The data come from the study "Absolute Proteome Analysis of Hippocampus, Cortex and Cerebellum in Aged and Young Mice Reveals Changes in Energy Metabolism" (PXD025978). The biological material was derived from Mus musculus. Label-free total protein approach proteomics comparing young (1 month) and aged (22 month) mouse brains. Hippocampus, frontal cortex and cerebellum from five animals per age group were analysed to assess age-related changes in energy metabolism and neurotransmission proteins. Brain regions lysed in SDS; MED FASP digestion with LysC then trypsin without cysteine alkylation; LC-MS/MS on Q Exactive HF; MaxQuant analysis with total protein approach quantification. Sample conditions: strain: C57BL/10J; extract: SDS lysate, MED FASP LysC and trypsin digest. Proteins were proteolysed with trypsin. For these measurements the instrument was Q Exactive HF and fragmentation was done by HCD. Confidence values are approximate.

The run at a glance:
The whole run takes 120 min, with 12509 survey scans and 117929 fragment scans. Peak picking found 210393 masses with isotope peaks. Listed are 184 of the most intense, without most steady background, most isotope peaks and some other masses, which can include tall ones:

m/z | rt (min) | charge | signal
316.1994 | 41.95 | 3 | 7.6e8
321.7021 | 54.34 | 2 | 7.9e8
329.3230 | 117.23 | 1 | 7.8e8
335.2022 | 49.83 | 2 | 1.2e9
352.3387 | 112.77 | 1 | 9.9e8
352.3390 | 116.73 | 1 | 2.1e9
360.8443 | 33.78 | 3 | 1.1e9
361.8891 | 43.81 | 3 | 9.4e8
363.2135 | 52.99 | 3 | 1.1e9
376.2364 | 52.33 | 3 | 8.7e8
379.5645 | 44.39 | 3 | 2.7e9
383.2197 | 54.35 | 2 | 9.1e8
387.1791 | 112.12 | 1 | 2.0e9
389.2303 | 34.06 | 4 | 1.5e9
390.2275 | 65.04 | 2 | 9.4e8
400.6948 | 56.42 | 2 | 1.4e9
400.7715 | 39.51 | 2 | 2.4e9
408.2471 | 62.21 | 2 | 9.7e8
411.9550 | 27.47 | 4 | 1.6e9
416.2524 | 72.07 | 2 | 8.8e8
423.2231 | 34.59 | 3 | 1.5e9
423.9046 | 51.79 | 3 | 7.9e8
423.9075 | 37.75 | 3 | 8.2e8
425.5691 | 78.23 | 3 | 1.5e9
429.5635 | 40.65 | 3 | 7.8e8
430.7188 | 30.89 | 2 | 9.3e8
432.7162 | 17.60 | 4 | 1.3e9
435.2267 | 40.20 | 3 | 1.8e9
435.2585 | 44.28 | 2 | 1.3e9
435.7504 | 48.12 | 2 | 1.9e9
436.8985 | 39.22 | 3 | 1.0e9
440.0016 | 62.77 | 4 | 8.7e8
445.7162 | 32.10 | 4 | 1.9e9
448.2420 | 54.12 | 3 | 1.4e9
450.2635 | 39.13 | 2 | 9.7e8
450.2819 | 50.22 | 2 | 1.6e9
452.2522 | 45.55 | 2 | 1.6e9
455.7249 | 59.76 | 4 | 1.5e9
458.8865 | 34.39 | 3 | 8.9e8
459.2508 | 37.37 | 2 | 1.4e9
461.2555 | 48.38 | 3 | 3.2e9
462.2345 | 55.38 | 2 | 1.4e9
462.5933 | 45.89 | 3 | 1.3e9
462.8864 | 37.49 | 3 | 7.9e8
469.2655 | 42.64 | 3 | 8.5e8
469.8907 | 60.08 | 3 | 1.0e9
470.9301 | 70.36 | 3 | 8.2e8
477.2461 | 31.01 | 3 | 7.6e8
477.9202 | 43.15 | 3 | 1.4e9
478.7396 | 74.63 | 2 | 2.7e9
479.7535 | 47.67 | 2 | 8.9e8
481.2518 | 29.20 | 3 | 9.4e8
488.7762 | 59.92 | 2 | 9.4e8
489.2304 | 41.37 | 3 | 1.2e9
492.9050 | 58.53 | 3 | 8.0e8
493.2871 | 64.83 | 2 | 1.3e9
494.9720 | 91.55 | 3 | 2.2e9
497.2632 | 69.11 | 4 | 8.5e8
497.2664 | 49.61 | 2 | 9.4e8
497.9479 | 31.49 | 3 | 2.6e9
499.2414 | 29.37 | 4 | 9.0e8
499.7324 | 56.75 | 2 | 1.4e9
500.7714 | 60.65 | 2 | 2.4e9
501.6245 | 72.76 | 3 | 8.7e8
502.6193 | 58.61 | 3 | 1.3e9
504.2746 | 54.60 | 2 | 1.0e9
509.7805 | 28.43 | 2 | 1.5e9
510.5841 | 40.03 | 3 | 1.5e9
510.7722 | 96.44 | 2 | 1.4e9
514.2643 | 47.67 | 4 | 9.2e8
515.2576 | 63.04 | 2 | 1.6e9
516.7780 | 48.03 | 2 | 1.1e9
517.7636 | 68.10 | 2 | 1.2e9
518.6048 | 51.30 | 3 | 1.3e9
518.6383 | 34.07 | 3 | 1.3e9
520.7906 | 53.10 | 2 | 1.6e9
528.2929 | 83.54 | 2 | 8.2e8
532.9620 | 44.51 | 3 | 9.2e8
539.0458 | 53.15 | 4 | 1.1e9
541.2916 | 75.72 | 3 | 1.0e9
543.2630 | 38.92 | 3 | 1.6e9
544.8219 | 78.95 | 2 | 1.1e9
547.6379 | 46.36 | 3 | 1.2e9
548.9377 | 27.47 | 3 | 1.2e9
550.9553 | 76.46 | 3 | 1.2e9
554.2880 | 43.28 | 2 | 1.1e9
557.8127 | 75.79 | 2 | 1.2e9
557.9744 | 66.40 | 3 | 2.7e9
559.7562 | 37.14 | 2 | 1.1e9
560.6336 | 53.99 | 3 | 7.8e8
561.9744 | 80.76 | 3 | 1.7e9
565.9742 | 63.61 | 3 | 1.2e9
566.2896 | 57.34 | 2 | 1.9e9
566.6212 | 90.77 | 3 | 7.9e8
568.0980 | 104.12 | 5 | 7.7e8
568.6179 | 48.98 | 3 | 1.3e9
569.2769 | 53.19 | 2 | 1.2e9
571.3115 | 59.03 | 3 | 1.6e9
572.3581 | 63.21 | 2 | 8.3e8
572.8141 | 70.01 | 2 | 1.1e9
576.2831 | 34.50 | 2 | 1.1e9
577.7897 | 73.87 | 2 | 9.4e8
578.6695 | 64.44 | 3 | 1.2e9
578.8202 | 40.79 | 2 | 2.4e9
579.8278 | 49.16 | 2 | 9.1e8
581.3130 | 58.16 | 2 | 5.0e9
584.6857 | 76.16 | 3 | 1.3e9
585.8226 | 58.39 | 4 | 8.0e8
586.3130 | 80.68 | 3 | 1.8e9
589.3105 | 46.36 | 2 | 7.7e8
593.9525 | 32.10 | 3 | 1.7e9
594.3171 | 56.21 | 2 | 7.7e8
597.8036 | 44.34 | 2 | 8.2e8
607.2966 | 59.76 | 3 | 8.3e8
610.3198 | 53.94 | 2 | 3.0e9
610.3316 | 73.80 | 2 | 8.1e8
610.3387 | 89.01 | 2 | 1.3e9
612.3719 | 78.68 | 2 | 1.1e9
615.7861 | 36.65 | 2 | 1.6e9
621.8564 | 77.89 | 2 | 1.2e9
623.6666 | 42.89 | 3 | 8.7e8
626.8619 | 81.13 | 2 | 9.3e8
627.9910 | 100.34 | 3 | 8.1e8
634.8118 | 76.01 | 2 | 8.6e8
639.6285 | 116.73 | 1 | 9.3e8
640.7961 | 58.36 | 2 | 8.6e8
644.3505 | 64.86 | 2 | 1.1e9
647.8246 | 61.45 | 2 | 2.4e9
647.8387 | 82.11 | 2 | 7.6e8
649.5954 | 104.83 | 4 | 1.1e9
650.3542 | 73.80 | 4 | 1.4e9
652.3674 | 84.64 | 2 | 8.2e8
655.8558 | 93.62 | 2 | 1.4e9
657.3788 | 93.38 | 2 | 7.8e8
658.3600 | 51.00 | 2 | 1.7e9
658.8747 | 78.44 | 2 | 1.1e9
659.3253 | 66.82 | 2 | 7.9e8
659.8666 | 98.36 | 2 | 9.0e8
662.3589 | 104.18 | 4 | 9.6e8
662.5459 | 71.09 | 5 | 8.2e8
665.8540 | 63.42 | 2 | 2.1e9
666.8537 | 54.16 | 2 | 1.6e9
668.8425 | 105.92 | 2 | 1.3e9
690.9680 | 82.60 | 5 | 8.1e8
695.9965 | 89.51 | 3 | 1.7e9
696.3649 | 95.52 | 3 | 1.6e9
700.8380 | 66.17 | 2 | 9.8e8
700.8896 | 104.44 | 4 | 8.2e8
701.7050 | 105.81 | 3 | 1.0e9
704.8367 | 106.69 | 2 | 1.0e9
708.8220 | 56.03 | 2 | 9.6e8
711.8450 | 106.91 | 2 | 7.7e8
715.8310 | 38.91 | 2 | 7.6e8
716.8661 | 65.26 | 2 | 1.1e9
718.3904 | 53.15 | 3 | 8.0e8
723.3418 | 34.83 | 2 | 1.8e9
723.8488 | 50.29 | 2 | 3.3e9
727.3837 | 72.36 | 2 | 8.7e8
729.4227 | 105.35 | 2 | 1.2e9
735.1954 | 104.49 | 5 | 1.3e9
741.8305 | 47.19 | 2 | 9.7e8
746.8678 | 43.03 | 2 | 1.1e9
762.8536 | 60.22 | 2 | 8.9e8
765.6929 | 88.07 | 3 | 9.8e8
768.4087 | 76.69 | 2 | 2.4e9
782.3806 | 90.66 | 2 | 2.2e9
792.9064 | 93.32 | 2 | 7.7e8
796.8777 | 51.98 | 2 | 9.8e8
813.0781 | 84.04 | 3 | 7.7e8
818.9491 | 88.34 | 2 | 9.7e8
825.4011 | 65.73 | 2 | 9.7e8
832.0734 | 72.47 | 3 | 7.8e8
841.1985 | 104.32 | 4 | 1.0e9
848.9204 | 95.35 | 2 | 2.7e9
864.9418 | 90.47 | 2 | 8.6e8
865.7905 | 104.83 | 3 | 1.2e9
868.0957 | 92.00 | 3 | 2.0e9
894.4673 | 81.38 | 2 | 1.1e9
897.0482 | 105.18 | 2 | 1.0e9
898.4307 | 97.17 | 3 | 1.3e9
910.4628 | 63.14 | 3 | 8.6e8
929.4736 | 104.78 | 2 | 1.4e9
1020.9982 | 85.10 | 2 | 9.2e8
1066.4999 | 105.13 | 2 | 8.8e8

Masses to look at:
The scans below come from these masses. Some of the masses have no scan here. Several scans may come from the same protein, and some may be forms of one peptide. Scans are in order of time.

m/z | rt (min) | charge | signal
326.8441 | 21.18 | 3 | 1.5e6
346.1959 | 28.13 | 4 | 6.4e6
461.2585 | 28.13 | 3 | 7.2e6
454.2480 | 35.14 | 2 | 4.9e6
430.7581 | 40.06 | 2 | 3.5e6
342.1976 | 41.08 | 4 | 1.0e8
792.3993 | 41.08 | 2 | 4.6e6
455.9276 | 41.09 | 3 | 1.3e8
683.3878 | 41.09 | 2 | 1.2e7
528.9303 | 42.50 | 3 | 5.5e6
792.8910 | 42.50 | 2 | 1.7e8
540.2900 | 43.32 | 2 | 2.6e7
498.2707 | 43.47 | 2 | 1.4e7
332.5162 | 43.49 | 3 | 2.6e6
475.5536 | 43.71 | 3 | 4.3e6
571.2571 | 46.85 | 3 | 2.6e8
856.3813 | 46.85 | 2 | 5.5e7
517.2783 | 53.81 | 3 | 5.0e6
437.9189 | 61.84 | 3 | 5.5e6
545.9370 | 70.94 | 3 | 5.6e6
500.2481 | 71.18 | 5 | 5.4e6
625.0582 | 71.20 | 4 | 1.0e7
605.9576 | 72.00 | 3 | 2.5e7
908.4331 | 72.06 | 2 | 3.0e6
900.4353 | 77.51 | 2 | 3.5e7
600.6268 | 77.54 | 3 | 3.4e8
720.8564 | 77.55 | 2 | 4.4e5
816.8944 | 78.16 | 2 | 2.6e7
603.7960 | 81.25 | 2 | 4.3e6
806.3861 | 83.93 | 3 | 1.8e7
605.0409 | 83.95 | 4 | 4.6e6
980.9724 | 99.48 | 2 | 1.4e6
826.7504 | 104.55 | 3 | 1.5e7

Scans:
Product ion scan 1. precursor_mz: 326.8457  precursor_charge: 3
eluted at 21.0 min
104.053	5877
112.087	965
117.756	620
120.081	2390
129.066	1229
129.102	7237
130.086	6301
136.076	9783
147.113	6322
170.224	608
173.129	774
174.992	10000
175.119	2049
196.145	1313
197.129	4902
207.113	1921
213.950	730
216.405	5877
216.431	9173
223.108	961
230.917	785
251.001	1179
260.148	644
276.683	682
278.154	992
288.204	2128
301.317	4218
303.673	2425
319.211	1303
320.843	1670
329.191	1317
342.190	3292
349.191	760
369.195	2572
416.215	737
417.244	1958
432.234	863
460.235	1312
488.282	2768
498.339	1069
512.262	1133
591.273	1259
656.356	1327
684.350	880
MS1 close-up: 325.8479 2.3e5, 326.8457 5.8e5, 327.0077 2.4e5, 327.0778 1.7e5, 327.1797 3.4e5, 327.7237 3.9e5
Best candidate: QIMRTAMK (confidence 0.95)
Fragment annotation:
104.053 → M immonium
112.087 → R-NH3 immonium
129.102 → y1-H2O
130.086 → y1-NH3
147.113 → y1
278.154 → y2
303.673 → y5 2+
320.843 → precursor-H2O 3+
342.190 → b6-H2O 2+
349.191 → y3
369.195 → y6 2+
460.235 → int MRTA
512.262 → b4-NH3
684.350 → b6-NH3

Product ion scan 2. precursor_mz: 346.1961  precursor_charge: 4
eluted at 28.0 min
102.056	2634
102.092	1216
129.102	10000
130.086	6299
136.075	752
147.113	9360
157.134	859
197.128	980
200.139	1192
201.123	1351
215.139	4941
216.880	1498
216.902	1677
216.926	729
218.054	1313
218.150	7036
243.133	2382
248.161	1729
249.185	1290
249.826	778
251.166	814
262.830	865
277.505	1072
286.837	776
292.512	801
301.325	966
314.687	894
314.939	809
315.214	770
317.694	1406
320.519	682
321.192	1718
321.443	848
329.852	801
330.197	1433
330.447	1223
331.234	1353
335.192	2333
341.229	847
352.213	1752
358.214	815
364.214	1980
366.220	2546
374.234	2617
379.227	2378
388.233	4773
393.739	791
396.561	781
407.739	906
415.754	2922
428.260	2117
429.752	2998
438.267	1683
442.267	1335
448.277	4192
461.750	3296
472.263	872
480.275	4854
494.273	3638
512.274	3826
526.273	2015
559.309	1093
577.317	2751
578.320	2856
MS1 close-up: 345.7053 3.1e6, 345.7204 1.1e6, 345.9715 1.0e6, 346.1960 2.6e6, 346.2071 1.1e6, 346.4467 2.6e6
Best candidate: ITRRFTM[+15.9949]ELAK (confidence 0.99)
Fragment annotation:
102.056 → E immonium
129.102 → y1-H2O
130.086 → y1-NH3
147.113 → y1
197.128 → b2-H2O
200.139 → y2-H2O
201.123 → y2-NH3
215.139 → b2
218.150 → y2
330.197 → precursor-CH4SO 4+
330.447 → precursor-CH4SO 4+ isotope
331.234 → y3
379.227 → b6-H2O 2+
388.233 → b6 2+
442.267 → y4-H2O
461.750 → b7 2+
526.273 → b8 2+

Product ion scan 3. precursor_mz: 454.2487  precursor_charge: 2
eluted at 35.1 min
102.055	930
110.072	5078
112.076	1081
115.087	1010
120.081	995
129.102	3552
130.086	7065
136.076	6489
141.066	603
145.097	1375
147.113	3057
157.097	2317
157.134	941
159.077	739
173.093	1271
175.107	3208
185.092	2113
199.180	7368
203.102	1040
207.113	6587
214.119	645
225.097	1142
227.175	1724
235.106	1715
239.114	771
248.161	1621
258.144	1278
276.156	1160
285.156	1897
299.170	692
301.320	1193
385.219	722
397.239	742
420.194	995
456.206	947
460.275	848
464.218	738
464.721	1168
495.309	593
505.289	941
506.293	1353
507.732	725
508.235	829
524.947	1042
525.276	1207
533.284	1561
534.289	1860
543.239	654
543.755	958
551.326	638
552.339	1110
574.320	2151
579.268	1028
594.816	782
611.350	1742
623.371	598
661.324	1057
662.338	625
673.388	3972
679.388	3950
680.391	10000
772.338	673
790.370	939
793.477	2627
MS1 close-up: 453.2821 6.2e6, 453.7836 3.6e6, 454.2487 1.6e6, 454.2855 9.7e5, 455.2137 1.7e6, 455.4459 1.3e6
Best candidate: AYVNAIEK (confidence 0.99)
Fragment annotation:
102.055 → E immonium
129.102 → y1-H2O
130.086 → y1-NH3
136.076 → Y immonium
147.113 → y1
207.113 → a2
235.106 → b2
258.144 → y2-H2O
276.156 → y2
285.156 → int VNA
299.170 → int NAI
460.275 → y4
574.320 → y5
673.388 → y6

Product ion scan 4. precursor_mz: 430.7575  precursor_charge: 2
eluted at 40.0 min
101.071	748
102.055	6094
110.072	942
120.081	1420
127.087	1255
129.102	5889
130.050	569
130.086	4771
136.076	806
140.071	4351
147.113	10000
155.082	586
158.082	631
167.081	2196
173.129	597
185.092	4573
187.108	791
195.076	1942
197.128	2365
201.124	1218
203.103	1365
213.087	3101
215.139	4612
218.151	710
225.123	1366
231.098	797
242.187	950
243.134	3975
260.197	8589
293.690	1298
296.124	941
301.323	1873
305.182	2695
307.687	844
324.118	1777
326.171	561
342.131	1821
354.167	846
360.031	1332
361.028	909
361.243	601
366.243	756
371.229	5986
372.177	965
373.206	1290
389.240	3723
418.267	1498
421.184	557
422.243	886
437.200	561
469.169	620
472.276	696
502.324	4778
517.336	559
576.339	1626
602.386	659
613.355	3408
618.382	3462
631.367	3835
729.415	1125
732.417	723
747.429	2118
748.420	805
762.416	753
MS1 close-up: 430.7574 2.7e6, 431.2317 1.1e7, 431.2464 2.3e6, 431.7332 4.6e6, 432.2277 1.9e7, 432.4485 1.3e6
Best candidate: IETVISAK (confidence 0.99)
Fragment annotation:
102.055 → E immonium
129.102 → y1-H2O
130.086 → y1-NH3
147.113 → y1
201.124 → y2-NH3
215.139 → a2
218.151 → y2
225.123 → b2-H2O
243.134 → b2
305.182 → y3
326.171 → b3-H2O
371.229 → int VISA
418.267 → y4
422.243 → precursor-NH3 2+
517.336 → y5
618.382 → y6
729.415 → y7-H2O
747.429 → y7

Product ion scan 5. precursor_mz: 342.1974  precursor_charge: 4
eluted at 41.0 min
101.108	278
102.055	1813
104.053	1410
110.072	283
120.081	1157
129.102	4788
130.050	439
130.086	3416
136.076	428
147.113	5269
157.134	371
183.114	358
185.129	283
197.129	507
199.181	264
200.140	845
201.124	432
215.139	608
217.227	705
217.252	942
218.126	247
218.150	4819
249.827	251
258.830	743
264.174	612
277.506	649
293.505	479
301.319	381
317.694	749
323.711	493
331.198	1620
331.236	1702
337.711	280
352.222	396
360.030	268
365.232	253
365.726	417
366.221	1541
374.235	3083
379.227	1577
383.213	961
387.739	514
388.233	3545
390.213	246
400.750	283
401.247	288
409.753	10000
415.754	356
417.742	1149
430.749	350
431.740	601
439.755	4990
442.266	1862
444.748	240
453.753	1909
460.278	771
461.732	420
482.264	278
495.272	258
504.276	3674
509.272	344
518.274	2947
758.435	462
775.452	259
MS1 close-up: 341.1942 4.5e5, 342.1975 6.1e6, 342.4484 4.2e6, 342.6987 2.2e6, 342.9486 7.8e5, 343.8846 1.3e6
Compared with scan 2, the neutral mass is about 15.99 Da lighter. The peaks in common include that scan's b2, b6 2+, y1, y2 and y3. Moved by the same mass, divided by the ion's charge: scan 2's b7 2+ to 453.753, b8 2+ to 518.274.
Best candidate: ITRRFTMELAK (confidence 0.99)
Fragment annotation:
101.108 → K immonium
102.055 → E immonium
104.053 → M immonium
120.081 → F immonium
129.102 → y1-H2O
130.086 → y1-NH3
147.113 → y1
157.134 → int LA-CO
185.129 → int LA
197.129 → b2-H2O
200.140 → y2-H2O
201.124 → y2-NH3
215.139 → b2
218.150 → y2
264.174 → b4 2+
331.236 → y3
337.711 → b5 2+
379.227 → b6-H2O 2+
388.233 → b6 2+
442.266 → y4-H2O
444.748 → b7-H2O 2+
453.753 → b7 2+
460.278 → y4
509.272 → b8-H2O 2+
518.274 → b8 2+
758.435 → b6-NH3
775.452 → b6

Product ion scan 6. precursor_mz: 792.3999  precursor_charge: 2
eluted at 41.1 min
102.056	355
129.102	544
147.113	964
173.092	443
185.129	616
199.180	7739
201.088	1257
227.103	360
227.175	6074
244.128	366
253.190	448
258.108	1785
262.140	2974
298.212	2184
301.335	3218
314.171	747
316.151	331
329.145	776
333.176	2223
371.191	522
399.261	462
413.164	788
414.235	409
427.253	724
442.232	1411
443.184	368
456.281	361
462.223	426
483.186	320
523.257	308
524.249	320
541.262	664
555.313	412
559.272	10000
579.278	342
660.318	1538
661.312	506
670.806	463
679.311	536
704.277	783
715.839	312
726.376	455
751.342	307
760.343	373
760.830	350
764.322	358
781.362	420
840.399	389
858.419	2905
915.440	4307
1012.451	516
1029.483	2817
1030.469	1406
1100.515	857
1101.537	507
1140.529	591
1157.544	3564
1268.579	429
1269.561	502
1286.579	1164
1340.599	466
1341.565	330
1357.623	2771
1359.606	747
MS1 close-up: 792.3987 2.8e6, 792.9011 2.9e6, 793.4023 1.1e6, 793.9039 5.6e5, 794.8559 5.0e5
Best candidate: IIAEGANGPTTPEADK (confidence 0.99)
Fragment annotation:
102.056 → E immonium
129.102 → y1-H2O
147.113 → y1
173.092 → int AE-CO
185.129 → int IA
199.180 → a2
201.088 → int AE
227.103 → int PE
227.175 → b2
244.128 → y2-H2O
258.108 → int AEG
262.140 → y2
298.212 → b3
314.171 → int IAE
316.151 → y3-NH3
329.145 → int AEGA
333.176 → y3
371.191 → int IAEG
399.261 → a4
413.164 → int PEAD
427.253 → b4
462.223 → y4
541.262 → y5-H2O
555.313 → b6
559.272 → y5
579.278 → y12 2+
660.318 → y6
670.806 → y14-NH3 2+
679.311 → y14 2+
726.376 → b8
858.419 → y8
915.440 → y9
1012.451 → y10-NH3
1029.483 → y10
1100.515 → y11
1157.544 → y12
1268.579 → y13-H2O
1269.561 → y13-NH3
1286.579 → y13
1340.599 → y14-NH3
1357.623 → y14

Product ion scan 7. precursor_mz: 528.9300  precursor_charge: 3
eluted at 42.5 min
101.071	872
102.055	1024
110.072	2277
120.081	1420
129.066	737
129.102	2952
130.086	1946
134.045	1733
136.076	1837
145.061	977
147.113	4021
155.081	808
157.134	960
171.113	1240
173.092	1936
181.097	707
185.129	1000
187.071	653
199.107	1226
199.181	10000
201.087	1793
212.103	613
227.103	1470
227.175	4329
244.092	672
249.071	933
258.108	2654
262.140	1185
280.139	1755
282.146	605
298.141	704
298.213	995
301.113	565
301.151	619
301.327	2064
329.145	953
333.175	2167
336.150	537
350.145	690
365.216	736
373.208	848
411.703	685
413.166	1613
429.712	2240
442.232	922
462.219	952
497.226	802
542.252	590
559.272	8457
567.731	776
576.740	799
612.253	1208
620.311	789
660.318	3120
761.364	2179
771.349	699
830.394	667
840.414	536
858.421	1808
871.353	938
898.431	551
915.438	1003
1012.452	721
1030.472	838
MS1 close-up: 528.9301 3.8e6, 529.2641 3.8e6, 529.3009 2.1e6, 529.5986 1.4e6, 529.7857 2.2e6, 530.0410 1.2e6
Compared with scan 6, this peptide measures about 0.98 Da heavier. The peaks in common include scan 6's y1, y2, y3, y4, y5, y6, y8 and y9. Moved by the same mass: scan 6's y10 to 1030.472.
Best candidate: IIAEGAN[+0.9840]GPTTPEADK (confidence 0.95)
Fragment annotation:
101.071 → int GA-CO
102.055 → E immonium
129.066 → int GA
129.102 → y1-H2O
130.086 → y1-NH3
147.113 → y1
155.081 → int GP
157.134 → int IA-CO
171.113 → int PT-CO
173.092 → int AE-CO
181.097 → int PT-H2O
185.129 → int IA
187.071 → int EG
199.107 → int PT
199.181 → a2
201.087 → int AE
227.103 → int PE
227.175 → b2
244.092 → int GAN[+0.9840]
258.108 → int AEG
262.140 → y2
280.139 → y5 2+
298.141 → int PEA
298.213 → b3
301.113 → int GAN[+0.9840]G
329.145 → int AEGA
333.175 → y3
413.166 → int PEAD
429.712 → y8 2+
462.219 → y4
559.272 → y5
660.318 → y6
761.364 → y7
840.414 → y8-H2O
858.421 → y8
915.438 → y9
1012.452 → y10-H2O
1030.472 → y10

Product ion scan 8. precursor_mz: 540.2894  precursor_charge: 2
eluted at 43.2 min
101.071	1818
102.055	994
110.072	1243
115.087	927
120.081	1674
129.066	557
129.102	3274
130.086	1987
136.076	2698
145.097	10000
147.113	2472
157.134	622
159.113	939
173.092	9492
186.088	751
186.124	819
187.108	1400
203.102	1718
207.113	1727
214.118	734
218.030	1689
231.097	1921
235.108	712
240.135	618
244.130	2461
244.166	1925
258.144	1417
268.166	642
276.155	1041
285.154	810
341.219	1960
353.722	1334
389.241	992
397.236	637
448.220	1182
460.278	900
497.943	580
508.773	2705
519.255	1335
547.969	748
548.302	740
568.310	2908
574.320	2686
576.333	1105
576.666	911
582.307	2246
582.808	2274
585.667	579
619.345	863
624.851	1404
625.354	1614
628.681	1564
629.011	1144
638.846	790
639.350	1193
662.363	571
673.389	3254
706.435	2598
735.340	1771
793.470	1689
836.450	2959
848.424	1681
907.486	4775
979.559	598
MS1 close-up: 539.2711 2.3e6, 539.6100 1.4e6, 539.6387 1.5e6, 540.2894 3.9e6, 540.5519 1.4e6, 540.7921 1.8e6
Relative to scan 3, this peptide measures about 172.08 Da heavier. Recurring here: scan 3's y1, y2, y4, y5 and y6.
Best candidate: TAAYVNAIEK (confidence 0.99)
Fragment annotation:
102.055 → E immonium
129.102 → y1-H2O
130.086 → y1-NH3
136.076 → Y immonium
145.097 → a2
147.113 → y1
173.092 → b2
186.088 → int NA
186.124 → int VN-CO
207.113 → int AY-CO
214.118 → int VN
235.108 → int AY
244.130 → b3
258.144 → y2-H2O
276.155 → y2
285.154 → int VNA
389.241 → y3
448.220 → int AYVN
460.278 → y4
574.320 → y5
673.389 → y6
836.450 → y7
907.486 → y8

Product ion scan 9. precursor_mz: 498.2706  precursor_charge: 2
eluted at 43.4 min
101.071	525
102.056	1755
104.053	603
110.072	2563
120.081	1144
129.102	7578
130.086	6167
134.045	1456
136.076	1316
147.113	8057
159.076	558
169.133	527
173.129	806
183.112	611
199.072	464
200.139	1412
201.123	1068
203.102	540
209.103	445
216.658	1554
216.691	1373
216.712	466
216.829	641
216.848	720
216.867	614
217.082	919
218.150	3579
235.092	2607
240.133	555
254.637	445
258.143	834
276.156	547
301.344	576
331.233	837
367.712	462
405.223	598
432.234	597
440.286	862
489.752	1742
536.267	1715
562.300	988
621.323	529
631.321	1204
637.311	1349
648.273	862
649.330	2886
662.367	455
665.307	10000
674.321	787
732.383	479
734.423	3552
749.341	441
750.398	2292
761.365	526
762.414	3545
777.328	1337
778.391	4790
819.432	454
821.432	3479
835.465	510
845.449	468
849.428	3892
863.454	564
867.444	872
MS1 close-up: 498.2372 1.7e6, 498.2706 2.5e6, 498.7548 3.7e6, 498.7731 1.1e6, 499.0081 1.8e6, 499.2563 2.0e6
Relative to scan 5, this peptide measures about 370.23 Da lighter. The peaks in common include scan 5's y1, y2 and y3. Moved by the same mass: that scan's b6 to 405.223 (b3 here).
Best candidate: RFTMELAK (confidence 0.99)
Fragment annotation:
102.056 → E immonium
104.053 → M immonium
120.081 → F immonium
129.102 → y1-H2O
130.086 → y1-NH3
147.113 → y1
200.139 → y2-H2O
201.123 → y2-NH3
218.150 → y2
331.233 → y3
405.223 → b3
489.752 → precursor-NH3 2+
536.267 → b4
637.311 → a5
665.307 → b5
750.398 → a6
761.365 → b6-NH3
778.391 → b6
821.432 → a7
849.428 → b7

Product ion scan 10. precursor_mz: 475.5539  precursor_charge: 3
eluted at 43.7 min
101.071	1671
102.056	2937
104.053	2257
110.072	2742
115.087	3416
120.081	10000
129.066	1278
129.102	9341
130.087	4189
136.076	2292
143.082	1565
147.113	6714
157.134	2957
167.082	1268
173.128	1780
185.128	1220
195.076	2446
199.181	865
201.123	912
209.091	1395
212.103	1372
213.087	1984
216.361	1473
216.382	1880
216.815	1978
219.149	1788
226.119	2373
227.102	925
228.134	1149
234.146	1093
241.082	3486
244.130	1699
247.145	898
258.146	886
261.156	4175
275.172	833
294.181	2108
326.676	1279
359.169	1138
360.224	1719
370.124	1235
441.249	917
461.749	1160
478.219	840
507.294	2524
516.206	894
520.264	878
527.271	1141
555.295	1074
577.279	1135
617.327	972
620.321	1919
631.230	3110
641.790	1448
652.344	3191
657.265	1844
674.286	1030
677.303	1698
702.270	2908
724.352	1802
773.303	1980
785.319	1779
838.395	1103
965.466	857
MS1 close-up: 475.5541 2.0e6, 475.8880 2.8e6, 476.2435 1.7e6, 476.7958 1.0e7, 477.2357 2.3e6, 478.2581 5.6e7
Best candidate: AADREDDPNFFK (confidence 0.99)
Fragment annotation:
102.056 → E immonium
115.087 → a2
120.081 → F immonium
129.102 → y1-H2O
130.087 → y1-NH3
143.082 → b2
147.113 → y1
294.181 → y2
326.676 → y5 2+
359.169 → int PNF
441.249 → y3
516.206 → int DRED
555.295 → y4
641.790 → y10 2+
652.344 → y5
677.303 → y11 2+
773.303 → b7

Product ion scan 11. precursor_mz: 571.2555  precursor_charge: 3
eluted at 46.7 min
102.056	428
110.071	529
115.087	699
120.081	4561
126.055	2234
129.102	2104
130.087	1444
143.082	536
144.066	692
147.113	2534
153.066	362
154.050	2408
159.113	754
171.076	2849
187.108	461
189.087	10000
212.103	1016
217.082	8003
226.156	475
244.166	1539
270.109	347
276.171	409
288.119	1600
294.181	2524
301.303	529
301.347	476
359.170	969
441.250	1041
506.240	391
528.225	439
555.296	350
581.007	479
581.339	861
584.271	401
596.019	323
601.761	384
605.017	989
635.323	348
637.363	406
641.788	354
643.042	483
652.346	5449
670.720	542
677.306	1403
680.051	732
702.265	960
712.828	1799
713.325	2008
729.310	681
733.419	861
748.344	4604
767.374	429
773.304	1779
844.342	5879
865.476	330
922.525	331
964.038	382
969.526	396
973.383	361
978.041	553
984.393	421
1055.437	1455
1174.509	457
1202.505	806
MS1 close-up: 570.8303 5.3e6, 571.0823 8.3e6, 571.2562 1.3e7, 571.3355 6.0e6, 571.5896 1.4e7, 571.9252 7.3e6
Relative to scan 10, this peptide measures about 287.10 Da heavier. Recurring here: that scan's y1, y2, y3, y4, y5, y10 2+ and y11 2+.
Best candidate: SEAAADREDDPNFFK (confidence 0.99)
Fragment annotation:
102.056 → E immonium
115.087 → int AA-CO
120.081 → F immonium
129.102 → y1-H2O
130.087 → y1-NH3
143.082 → int AA
147.113 → y1
189.087 → a2
212.103 → int PN
217.082 → b2
270.109 → b3-H2O
276.171 → y2-H2O
288.119 → b3
294.181 → y2
359.170 → int PNF
441.250 → y3
506.240 → int PNFF
555.296 → y4
584.271 → y9 2+
635.323 → y5-NH3
641.788 → y10 2+
652.346 → y5
677.306 → y11 2+
712.828 → y12 2+
713.325 → y12 2+ isotope
748.344 → y13 2+
767.374 → y6

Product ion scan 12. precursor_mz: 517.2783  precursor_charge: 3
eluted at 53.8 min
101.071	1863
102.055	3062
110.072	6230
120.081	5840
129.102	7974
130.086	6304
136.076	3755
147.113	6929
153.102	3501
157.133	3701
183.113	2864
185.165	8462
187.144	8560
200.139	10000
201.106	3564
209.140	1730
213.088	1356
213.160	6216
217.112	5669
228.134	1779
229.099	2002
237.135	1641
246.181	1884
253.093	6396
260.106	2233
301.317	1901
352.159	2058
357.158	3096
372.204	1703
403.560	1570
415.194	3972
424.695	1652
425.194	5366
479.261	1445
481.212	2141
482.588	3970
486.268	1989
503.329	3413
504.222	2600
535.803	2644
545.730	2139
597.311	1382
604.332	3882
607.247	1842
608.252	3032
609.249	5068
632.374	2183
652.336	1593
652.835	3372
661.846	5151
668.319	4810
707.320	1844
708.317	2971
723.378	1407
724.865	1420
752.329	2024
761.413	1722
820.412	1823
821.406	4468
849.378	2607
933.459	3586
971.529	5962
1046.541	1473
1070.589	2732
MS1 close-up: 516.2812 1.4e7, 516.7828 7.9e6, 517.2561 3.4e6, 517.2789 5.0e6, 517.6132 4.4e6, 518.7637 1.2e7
Best candidate: NLN[+0.9840]HVSYGRLTFK (confidence 0.85)
Fragment annotation:
110.072 → H immonium
120.081 → F immonium
129.102 → y1-H2O
130.086 → y1-NH3
136.076 → Y immonium
147.113 → y1
200.139 → a2
228.134 → b2
352.159 → int N[+0.9840]HV
415.194 → b7 2+
479.261 → y12 3+
486.268 → y8 2+
535.803 → y9 2+
604.332 → y10 2+
652.835 → y11-H2O 2+
661.846 → y11 2+
971.529 → y8
1070.589 → y9

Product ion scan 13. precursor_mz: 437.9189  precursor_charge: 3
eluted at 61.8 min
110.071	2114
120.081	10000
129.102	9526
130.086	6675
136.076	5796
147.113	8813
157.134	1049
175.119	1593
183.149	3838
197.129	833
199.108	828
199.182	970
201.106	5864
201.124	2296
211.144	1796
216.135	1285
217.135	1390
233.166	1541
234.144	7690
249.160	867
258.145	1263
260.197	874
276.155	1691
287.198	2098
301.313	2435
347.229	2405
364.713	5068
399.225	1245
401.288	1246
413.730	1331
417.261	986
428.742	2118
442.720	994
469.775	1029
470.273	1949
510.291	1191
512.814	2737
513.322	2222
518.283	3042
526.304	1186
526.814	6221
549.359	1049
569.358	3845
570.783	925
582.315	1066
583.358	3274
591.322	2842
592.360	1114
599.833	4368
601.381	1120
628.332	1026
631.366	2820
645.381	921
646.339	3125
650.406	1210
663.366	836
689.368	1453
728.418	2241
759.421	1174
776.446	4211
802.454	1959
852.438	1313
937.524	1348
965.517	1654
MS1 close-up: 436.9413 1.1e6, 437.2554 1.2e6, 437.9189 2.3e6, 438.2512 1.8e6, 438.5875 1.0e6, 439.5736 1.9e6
Best candidate: LFRLASNYISK (confidence 0.99)
Fragment annotation:
120.081 → F immonium
129.102 → y1-H2O
130.086 → y1-NH3
136.076 → Y immonium
147.113 → y1
216.135 → y2-H2O
233.166 → a2
234.144 → y2
347.229 → y3
417.261 → b3
510.291 → y4
513.322 → b4-NH3
591.322 → y10-NH3 2+
599.833 → y10 2+
601.381 → b5
802.454 → b7
937.524 → a8
965.517 → b8

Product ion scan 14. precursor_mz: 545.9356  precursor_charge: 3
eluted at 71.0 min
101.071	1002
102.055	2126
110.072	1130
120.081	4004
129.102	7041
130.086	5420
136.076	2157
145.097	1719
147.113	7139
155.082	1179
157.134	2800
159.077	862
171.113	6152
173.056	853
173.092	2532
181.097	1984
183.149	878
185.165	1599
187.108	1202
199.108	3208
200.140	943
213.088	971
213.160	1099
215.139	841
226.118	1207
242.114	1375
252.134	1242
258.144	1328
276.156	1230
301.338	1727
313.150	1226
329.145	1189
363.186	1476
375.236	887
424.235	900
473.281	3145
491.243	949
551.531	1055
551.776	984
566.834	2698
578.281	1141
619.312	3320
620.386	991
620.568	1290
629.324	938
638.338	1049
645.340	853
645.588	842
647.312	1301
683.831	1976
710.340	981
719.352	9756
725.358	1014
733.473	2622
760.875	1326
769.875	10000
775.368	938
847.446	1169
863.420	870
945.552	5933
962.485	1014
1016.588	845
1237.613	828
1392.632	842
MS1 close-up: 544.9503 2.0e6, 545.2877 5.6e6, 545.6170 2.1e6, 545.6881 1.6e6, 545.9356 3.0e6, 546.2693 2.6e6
Best candidate: PTAEFQDRISGASEK (confidence 0.99)
Fragment annotation:
101.071 → Q immonium
102.055 → E immonium
120.081 → F immonium
129.102 → y1-H2O
130.086 → y1-NH3
147.113 → y1
159.077 → int AS
171.113 → a2
173.092 → y3-H2O 2+
181.097 → b2-H2O
199.108 → b2
252.134 → b3-H2O
258.144 → y2-H2O
276.156 → y2
363.186 → y3
424.235 → y8 2+
491.243 → y5
578.281 → y6
619.312 → y11 2+
683.831 → y12 2+
710.340 → y13-H2O 2+
719.352 → y13 2+
760.875 → y14-H2O 2+
769.875 → y14 2+
962.485 → y9
1237.613 → y11

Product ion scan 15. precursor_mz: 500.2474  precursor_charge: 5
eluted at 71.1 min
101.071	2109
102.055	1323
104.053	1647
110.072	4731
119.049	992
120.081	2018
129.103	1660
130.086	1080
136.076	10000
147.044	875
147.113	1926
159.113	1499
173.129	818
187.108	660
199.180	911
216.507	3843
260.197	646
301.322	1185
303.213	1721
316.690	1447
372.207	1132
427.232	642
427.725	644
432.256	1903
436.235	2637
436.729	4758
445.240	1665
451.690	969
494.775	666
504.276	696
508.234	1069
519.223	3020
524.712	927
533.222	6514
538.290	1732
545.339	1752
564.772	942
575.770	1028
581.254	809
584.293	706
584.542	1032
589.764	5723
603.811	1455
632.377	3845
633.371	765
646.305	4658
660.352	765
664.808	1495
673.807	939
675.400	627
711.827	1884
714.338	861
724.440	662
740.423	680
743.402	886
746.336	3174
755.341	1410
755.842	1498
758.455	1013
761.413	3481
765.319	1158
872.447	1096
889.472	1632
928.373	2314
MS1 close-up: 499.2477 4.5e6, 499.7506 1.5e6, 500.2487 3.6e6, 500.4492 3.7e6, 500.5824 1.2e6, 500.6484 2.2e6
Best candidate: YERDSNYHLLMSVQESLERK (confidence 0.99)
Fragment annotation:
101.071 → Q immonium
102.055 → E immonium
104.053 → M immonium
110.072 → H immonium
129.103 → y1-H2O
130.086 → y1-NH3
136.076 → Y immonium
147.113 → y1
159.113 → int SV-CO
187.108 → int SV
303.213 → y2
316.690 → y5 2+
372.207 → y6-H2O 2+
432.256 → y3
436.235 → y7-H2O 2+
436.729 → y7-NH3 2+
445.240 → y7 2+
494.775 → y8 2+
524.712 → b8-NH3 2+
533.222 → b8 2+
538.290 → y9 2+
545.339 → y4
581.254 → b9-NH3 2+
589.764 → b9 2+
603.811 → y10 2+
632.377 → y5
646.305 → b10 2+
660.352 → y11 2+
711.827 → b11 2+
743.402 → y6-H2O
746.336 → b12-H2O 2+
755.341 → b12 2+
755.842 → b12 2+ isotope
761.413 → y6
765.319 → b6
872.447 → y7-NH3
889.472 → y7
928.373 → b7

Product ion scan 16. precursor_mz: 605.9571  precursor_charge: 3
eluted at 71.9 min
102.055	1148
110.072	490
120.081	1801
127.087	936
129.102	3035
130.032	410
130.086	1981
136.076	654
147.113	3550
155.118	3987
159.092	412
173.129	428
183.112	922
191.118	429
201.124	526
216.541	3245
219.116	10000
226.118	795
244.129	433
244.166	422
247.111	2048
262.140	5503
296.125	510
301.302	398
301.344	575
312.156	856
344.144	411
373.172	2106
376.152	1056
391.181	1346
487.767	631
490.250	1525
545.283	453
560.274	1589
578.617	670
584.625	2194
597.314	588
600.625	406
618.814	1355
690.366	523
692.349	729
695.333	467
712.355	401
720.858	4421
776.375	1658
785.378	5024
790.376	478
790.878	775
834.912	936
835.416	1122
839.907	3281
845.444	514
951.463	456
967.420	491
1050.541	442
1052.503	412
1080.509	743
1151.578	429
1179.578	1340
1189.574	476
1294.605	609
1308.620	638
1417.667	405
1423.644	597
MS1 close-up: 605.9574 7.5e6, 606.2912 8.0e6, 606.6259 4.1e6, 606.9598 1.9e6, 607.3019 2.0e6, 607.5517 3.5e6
Best candidate: M[+15.9949]VEGFFDRGASIVEDK (confidence 0.99)
Fragment annotation:
102.055 → E immonium
120.081 → F immonium
129.102 → y1-H2O
130.086 → y1-NH3
147.113 → y1
173.129 → int SI-CO
183.112 → b2-CH4SO
201.124 → int SI
219.116 → a2
244.129 → y2-H2O
247.111 → b2
262.140 → y2
312.156 → b3-CH4SO
344.144 → int VED
373.172 → y3-H2O
376.152 → b3
391.181 → y3
487.767 → y9 2+
490.250 → y4
545.283 → y10 2+
584.625 → precursor-CH4SO 3+
618.814 → y11 2+
690.366 → y6
692.349 → y12 2+
720.858 → y13 2+
776.375 → y14-H2O 2+
785.378 → y14 2+
834.912 → y15 2+
835.416 → y15 2+ isotope

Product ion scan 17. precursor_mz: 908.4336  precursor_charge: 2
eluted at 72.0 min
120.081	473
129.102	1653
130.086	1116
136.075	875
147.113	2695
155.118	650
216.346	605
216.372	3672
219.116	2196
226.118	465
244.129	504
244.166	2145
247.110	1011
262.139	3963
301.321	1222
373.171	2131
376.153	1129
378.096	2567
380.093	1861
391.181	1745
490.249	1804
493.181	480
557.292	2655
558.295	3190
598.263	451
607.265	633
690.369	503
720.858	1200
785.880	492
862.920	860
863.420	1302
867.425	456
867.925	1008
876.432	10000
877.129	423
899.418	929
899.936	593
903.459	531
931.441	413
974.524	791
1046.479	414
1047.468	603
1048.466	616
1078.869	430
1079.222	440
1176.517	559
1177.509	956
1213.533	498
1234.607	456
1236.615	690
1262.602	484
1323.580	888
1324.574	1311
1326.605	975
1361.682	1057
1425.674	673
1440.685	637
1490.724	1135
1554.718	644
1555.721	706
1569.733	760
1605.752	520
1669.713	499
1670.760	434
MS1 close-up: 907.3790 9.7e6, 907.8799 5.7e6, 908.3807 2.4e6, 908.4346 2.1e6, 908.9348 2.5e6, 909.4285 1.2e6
Same neutral mass as scan 16, in a different charge state and at about the same time. Recurring here: that scan's b2, b3, y1, y2, y3, y4, y6 and y13 2+.
Best candidate: M[+15.9949]VEGFFDRGASIVEDK (confidence 0.99)
Fragment annotation:
120.081 → F immonium
129.102 → y1-H2O
130.086 → y1-NH3
147.113 → y1
219.116 → a2
244.129 → y2-H2O
247.110 → b2
262.139 → y2
373.171 → y3-H2O
376.153 → b3
391.181 → y3
490.249 → y4
598.263 → b11-H2O 2+
607.265 → b11 2+
690.369 → y6
720.858 → y13 2+
876.432 → precursor-CH4SO 2+
899.418 → precursor-H2O 2+
974.524 → y9
1213.533 → b11
1236.615 → y11
1326.605 → b12
1361.682 → b13-CH4SO
1425.674 → b13
1440.685 → y13
1490.724 → b14-CH4SO
1554.718 → b14
1555.721 → b14 isotope
1569.733 → y14
1605.752 → b15-CH4SO

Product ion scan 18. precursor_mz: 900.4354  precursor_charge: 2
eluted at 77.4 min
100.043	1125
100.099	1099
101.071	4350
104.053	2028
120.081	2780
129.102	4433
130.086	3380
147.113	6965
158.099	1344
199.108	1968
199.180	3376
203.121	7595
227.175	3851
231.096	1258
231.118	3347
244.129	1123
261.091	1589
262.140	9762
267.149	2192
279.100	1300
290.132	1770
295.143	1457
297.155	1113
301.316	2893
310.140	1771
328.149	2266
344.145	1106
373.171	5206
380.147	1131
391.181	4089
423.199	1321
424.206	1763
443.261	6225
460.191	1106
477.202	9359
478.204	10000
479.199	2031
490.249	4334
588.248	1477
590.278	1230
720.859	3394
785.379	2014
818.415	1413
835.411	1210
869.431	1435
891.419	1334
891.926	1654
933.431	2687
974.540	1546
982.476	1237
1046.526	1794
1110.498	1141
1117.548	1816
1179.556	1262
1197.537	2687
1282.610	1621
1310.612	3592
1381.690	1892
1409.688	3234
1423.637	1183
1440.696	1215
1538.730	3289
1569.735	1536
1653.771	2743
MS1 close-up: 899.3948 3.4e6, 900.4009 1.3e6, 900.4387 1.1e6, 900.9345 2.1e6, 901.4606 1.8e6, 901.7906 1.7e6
Compared with scan 16, the neutral mass is about 15.99 Da lighter. Shared peaks include that scan's y1, y2, y3, y4, y13 2+ and y14 2+. Shifted by that mass: that scan's b2 to 231.118.
Best candidate: MVEGFFDRGASIVEDK (confidence 0.99)
Fragment annotation:
104.053 → M immonium
120.081 → F immonium
129.102 → y1-H2O
130.086 → y1-NH3
147.113 → y1
203.121 → a2
231.118 → b2
244.129 → y2-H2O
262.140 → y2
267.149 → int FF-CO
295.143 → int FF
344.145 → int VED
373.171 → y3-H2O
391.181 → y3
490.249 → y4
590.278 → b11-H2O 2+
720.859 → y13 2+
785.379 → y14 2+
818.415 → y8
891.419 → precursor-H2O 2+
891.926 → precursor-NH3 2+
974.540 → y9
1110.498 → b10
1197.537 → b11
1310.612 → b12
1381.690 → a13
1409.688 → b13
1440.696 → y13
1538.730 → b14
1569.735 → y14
1653.771 → b15

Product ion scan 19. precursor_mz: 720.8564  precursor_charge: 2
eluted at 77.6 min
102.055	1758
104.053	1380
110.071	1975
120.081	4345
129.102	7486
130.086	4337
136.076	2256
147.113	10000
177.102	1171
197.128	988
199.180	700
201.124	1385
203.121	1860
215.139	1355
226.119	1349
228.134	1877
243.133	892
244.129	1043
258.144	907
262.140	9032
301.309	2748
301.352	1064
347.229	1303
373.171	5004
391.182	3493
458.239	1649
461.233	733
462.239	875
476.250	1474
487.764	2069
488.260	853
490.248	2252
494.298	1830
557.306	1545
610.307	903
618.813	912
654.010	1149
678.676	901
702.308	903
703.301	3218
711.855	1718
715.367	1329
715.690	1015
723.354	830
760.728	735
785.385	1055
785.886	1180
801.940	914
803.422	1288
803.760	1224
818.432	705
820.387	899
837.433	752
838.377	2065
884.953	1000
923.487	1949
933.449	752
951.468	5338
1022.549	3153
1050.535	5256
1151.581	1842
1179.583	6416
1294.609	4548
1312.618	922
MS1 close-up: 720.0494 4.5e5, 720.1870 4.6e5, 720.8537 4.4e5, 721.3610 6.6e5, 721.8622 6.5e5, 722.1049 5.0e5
Against scan 18, this peptide measures about 359.16 Da lighter. The peaks in common include scan 18's y1, y2, y3, y4 and y8. Moved by the same mass: that scan's b11 to 838.377 (b8 here), b12 to 951.468 (b9 here), b13 to 1050.535 (b10 here), b14 to 1179.583 (b11 here), b15 to 1294.609 (b12 here).
Best candidate: GFFDRGASIVEDK (confidence 0.99)
Fragment annotation:
102.055 → E immonium
120.081 → F immonium
129.102 → y1-H2O
130.086 → y1-NH3
147.113 → y1
177.102 → a2
201.124 → int SI
244.129 → y2-H2O
262.140 → y2
373.171 → y3-H2O
391.182 → y3
487.764 → y9 2+
490.248 → y4
610.307 → y11-NH3 2+
618.813 → y11 2+
711.855 → precursor-H2O 2+
818.432 → y8
838.377 → b8
933.449 → b9-H2O
951.468 → b9
1050.535 → b10
1151.581 → a11
1179.583 → b11
1294.609 → b12

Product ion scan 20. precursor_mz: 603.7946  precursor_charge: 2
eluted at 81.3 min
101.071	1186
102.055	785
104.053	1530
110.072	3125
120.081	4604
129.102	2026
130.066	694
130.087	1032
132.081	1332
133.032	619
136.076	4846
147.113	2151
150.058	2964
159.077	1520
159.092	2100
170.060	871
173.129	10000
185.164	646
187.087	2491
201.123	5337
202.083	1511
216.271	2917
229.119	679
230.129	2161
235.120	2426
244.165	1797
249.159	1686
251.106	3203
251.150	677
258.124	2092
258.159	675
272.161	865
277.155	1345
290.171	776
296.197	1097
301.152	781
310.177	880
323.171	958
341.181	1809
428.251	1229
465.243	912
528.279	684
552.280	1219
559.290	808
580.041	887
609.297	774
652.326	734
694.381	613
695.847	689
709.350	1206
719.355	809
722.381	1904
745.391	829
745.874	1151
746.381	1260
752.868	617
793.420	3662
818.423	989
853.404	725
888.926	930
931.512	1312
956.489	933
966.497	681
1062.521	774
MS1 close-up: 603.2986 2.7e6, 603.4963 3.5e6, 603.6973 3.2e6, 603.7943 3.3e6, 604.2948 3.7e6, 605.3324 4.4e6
Best candidate: DIVHSGLAYTM (confidence 0.99)
Fragment annotation:
104.053 → M immonium
110.072 → H immonium
136.076 → Y immonium
150.058 → y1
201.123 → a2
229.119 → b2
251.106 → y2
310.177 → b3-H2O
465.243 → b4
552.280 → b5
609.297 → b6
722.381 → b7
793.420 → b8
956.489 → b9

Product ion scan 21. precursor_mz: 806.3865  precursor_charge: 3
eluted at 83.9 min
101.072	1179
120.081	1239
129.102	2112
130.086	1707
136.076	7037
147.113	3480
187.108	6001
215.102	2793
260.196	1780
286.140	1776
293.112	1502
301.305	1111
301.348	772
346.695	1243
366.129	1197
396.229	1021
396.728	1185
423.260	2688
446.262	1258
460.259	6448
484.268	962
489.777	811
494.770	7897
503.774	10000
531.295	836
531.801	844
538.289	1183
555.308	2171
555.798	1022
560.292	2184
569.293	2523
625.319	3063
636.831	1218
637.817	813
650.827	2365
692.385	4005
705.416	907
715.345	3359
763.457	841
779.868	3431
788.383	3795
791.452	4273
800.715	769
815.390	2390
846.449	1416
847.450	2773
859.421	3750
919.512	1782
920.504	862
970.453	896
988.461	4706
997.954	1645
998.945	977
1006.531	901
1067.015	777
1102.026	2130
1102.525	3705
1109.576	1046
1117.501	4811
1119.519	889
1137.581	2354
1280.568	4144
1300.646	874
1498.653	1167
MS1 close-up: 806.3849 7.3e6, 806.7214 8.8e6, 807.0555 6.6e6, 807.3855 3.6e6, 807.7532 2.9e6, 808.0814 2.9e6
Best candidate: DVAIRHVQSMYEEAYSDYLK (confidence 0.99)
Fragment annotation:
101.072 → Q immonium
129.102 → y1-H2O
130.086 → y1-NH3
136.076 → Y immonium
147.113 → y1
187.108 → a2
215.102 → b2
260.196 → y2
286.140 → b3
293.112 → int YE
346.695 → b6 2+
366.129 → int YSD
396.229 → b7 2+
423.260 → y3
460.259 → b8 2+
494.770 → b9-H2O 2+
503.774 → b9 2+
538.289 → y4
560.292 → b10-H2O 2+
569.293 → b10 2+
625.319 → y5
650.827 → b11 2+
692.385 → b6
715.345 → b12 2+
763.457 → a7
779.868 → b13 2+
788.383 → y6
791.452 → b7
800.715 → precursor-NH3 3+
815.390 → b14 2+
859.421 → y7
919.512 → b8
970.453 → y8-H2O
988.461 → y8
997.954 → b17 2+
1102.026 → y18 2+
1102.525 → y18 2+ isotope
1117.501 → y9
1137.581 → b10
1280.568 → y10
1300.646 → b11
1498.653 → y12

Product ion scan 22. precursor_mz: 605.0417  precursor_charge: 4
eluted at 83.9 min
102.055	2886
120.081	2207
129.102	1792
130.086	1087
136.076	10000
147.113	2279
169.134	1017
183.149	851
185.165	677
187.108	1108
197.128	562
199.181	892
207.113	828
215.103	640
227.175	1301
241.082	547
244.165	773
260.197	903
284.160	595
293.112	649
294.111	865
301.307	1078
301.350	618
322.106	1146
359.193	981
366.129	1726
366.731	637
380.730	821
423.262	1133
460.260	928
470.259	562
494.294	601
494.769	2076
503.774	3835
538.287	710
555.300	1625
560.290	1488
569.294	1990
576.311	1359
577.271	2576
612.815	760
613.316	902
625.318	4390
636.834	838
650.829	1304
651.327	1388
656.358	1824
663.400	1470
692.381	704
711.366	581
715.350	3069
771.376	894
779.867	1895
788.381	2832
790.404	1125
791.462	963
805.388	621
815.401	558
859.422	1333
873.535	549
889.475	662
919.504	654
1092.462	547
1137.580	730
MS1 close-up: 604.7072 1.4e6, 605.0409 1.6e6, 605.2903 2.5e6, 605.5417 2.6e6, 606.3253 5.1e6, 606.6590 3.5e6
Same neutral mass as scan 21, at another charge and at about the same time. The peaks in common include scan 21's b14 2+, y1, y2, y3, y4, y5, y6 and y7.
Best candidate: DVAIRHVQSMYEEAYSDYLK (confidence 0.99)
Fragment annotation:
102.055 → E immonium
129.102 → y1-H2O
130.086 → y1-NH3
136.076 → Y immonium
147.113 → y1
187.108 → a2
215.103 → b2
260.197 → y2
293.112 → int YE
366.129 → int YSD
423.262 → y3
460.260 → b8 2+
494.769 → b9-H2O 2+
503.774 → b9 2+
538.287 → y4
560.290 → b10-H2O 2+
569.294 → b10 2+
625.318 → y5
650.829 → b11 2+
651.327 → b11 2+ isotope
692.381 → b6
715.350 → b12 2+
779.867 → b13 2+
788.381 → y6
791.462 → b7
815.401 → b14 2+
859.422 → y7
919.504 → b8
1137.580 → b10

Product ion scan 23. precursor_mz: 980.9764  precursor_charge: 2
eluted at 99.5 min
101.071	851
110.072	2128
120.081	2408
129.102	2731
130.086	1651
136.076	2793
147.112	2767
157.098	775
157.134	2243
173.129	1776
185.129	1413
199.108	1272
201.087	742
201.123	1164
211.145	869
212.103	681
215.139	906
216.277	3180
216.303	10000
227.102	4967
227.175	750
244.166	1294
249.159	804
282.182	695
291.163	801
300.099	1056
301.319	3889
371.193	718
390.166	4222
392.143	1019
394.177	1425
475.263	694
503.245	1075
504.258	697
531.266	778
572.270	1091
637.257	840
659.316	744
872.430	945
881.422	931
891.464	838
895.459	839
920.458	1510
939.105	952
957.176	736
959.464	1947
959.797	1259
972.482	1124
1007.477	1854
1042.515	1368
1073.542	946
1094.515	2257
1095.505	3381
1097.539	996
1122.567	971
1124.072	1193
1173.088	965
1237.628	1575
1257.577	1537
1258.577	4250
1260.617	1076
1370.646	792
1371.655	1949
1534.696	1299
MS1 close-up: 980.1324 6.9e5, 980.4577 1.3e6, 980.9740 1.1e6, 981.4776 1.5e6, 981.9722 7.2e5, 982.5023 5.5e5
Best candidate: SLPEYLYSSGLLQDCGSK with an M+1 precursor (confidence 0.99)
Fragment annotation:
101.071 → Q immonium
129.102 → y1-H2O
130.086 → y1-NH3
136.076 → Y immonium
147.112 → y1
173.129 → a2
201.123 → b2
291.163 → y3
390.166 → int PEY
394.177 → y4
503.245 → int LPEY
572.270 → b5-H2O
637.257 → y6
920.458 → y9
1007.477 → y10
1094.515 → y11
1257.577 → y12
1258.577 → y12 isotope
1370.646 → y13
1371.655 → y13 isotope

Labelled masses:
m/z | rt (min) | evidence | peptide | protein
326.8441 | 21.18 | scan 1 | QIMRTAMK | Glud1
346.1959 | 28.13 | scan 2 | ITRRFTM[+15.9949]ELAK | Glud1
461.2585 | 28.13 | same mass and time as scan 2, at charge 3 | ITRRFTM[+15.9949]ELAK | Glud1
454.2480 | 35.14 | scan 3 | AYVNAIEK | Glud1
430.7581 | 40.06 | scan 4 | IETVISAK | Tspan2
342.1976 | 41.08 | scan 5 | ITRRFTMELAK | Glud1
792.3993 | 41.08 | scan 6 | IIAEGANGPTTPEADK | Glud1
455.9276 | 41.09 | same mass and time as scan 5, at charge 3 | ITRRFTMELAK | Glud1
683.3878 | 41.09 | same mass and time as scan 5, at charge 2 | ITRRFTMELAK | Glud1
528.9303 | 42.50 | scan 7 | IIAEGAN[+0.9840]GPTTPEADK | Glud1
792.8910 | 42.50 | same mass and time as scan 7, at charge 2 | IIAEGAN[+0.9840]GPTTPEADK | Glud1
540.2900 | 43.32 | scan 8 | TAAYVNAIEK | Glud1
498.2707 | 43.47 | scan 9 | RFTMELAK | Glud1
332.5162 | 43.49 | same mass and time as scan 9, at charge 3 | RFTMELAK | Glud1
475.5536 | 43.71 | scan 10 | AADREDDPNFFK | Glud1
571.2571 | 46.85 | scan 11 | SEAAADREDDPNFFK | Glud1
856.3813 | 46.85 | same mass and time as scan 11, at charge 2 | SEAAADREDDPNFFK | Glud1
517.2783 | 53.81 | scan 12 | NLN[+0.9840]HVSYGRLTFK | Glud1
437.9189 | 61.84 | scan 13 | LFRLASNYISK | Mblac2
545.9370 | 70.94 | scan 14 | PTAEFQDRISGASEK | Glud1
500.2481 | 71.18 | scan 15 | YERDSNYHLLMSVQESLERK | Glud1
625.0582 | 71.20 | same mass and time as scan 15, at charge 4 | YERDSNYHLLMSVQESLERK | Glud1
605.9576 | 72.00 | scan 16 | M[+15.9949]VEGFFDRGASIVEDK | Glud1
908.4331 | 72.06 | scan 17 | M[+15.9949]VEGFFDRGASIVEDK | Glud1
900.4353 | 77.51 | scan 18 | MVEGFFDRGASIVEDK | Glud1
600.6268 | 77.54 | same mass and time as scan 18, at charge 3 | MVEGFFDRGASIVEDK | Glud1
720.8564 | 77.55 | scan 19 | GFFDRGASIVEDK | Glud1
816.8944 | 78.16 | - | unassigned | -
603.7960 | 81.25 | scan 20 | DIVHSGLAYTM | Glud1
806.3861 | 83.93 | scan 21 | DVAIRHVQSMYEEAYSDYLK | Tspan2
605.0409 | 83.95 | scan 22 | DVAIRHVQSMYEEAYSDYLK | Tspan2
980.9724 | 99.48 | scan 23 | SLPEYLYSSGLLQDCGSK with an M+1 precursor | Mblac2
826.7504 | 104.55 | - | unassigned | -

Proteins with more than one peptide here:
- Scans 1, 2, 3, 5, 6, 7, 8, 9, 10, 11, 12, 14, 15, 16, 17, 18, 19 and 20: 14 peptides of Glutamate dehydrogenase 1, mitochondrial (Glud1, P26443). These scans cover residues 54-84, 201-211, 400-415, 445-477, 489-514, 520-527 and 536-545 of its 558 residues.
- Scans 4, 21 and 22: 2 peptides of Tetraspanin-2 (Tspan2, Q922J6). These scans cover residues 114-133 and 178-185 of its 221 residues.
- Scans 13 and 23: 2 peptides of Acyl-coenzyme A thioesterase MBLAC2 (Mblac2, Q8BL86). These scans cover residues 52-69 and 240-250 of its 279 residues.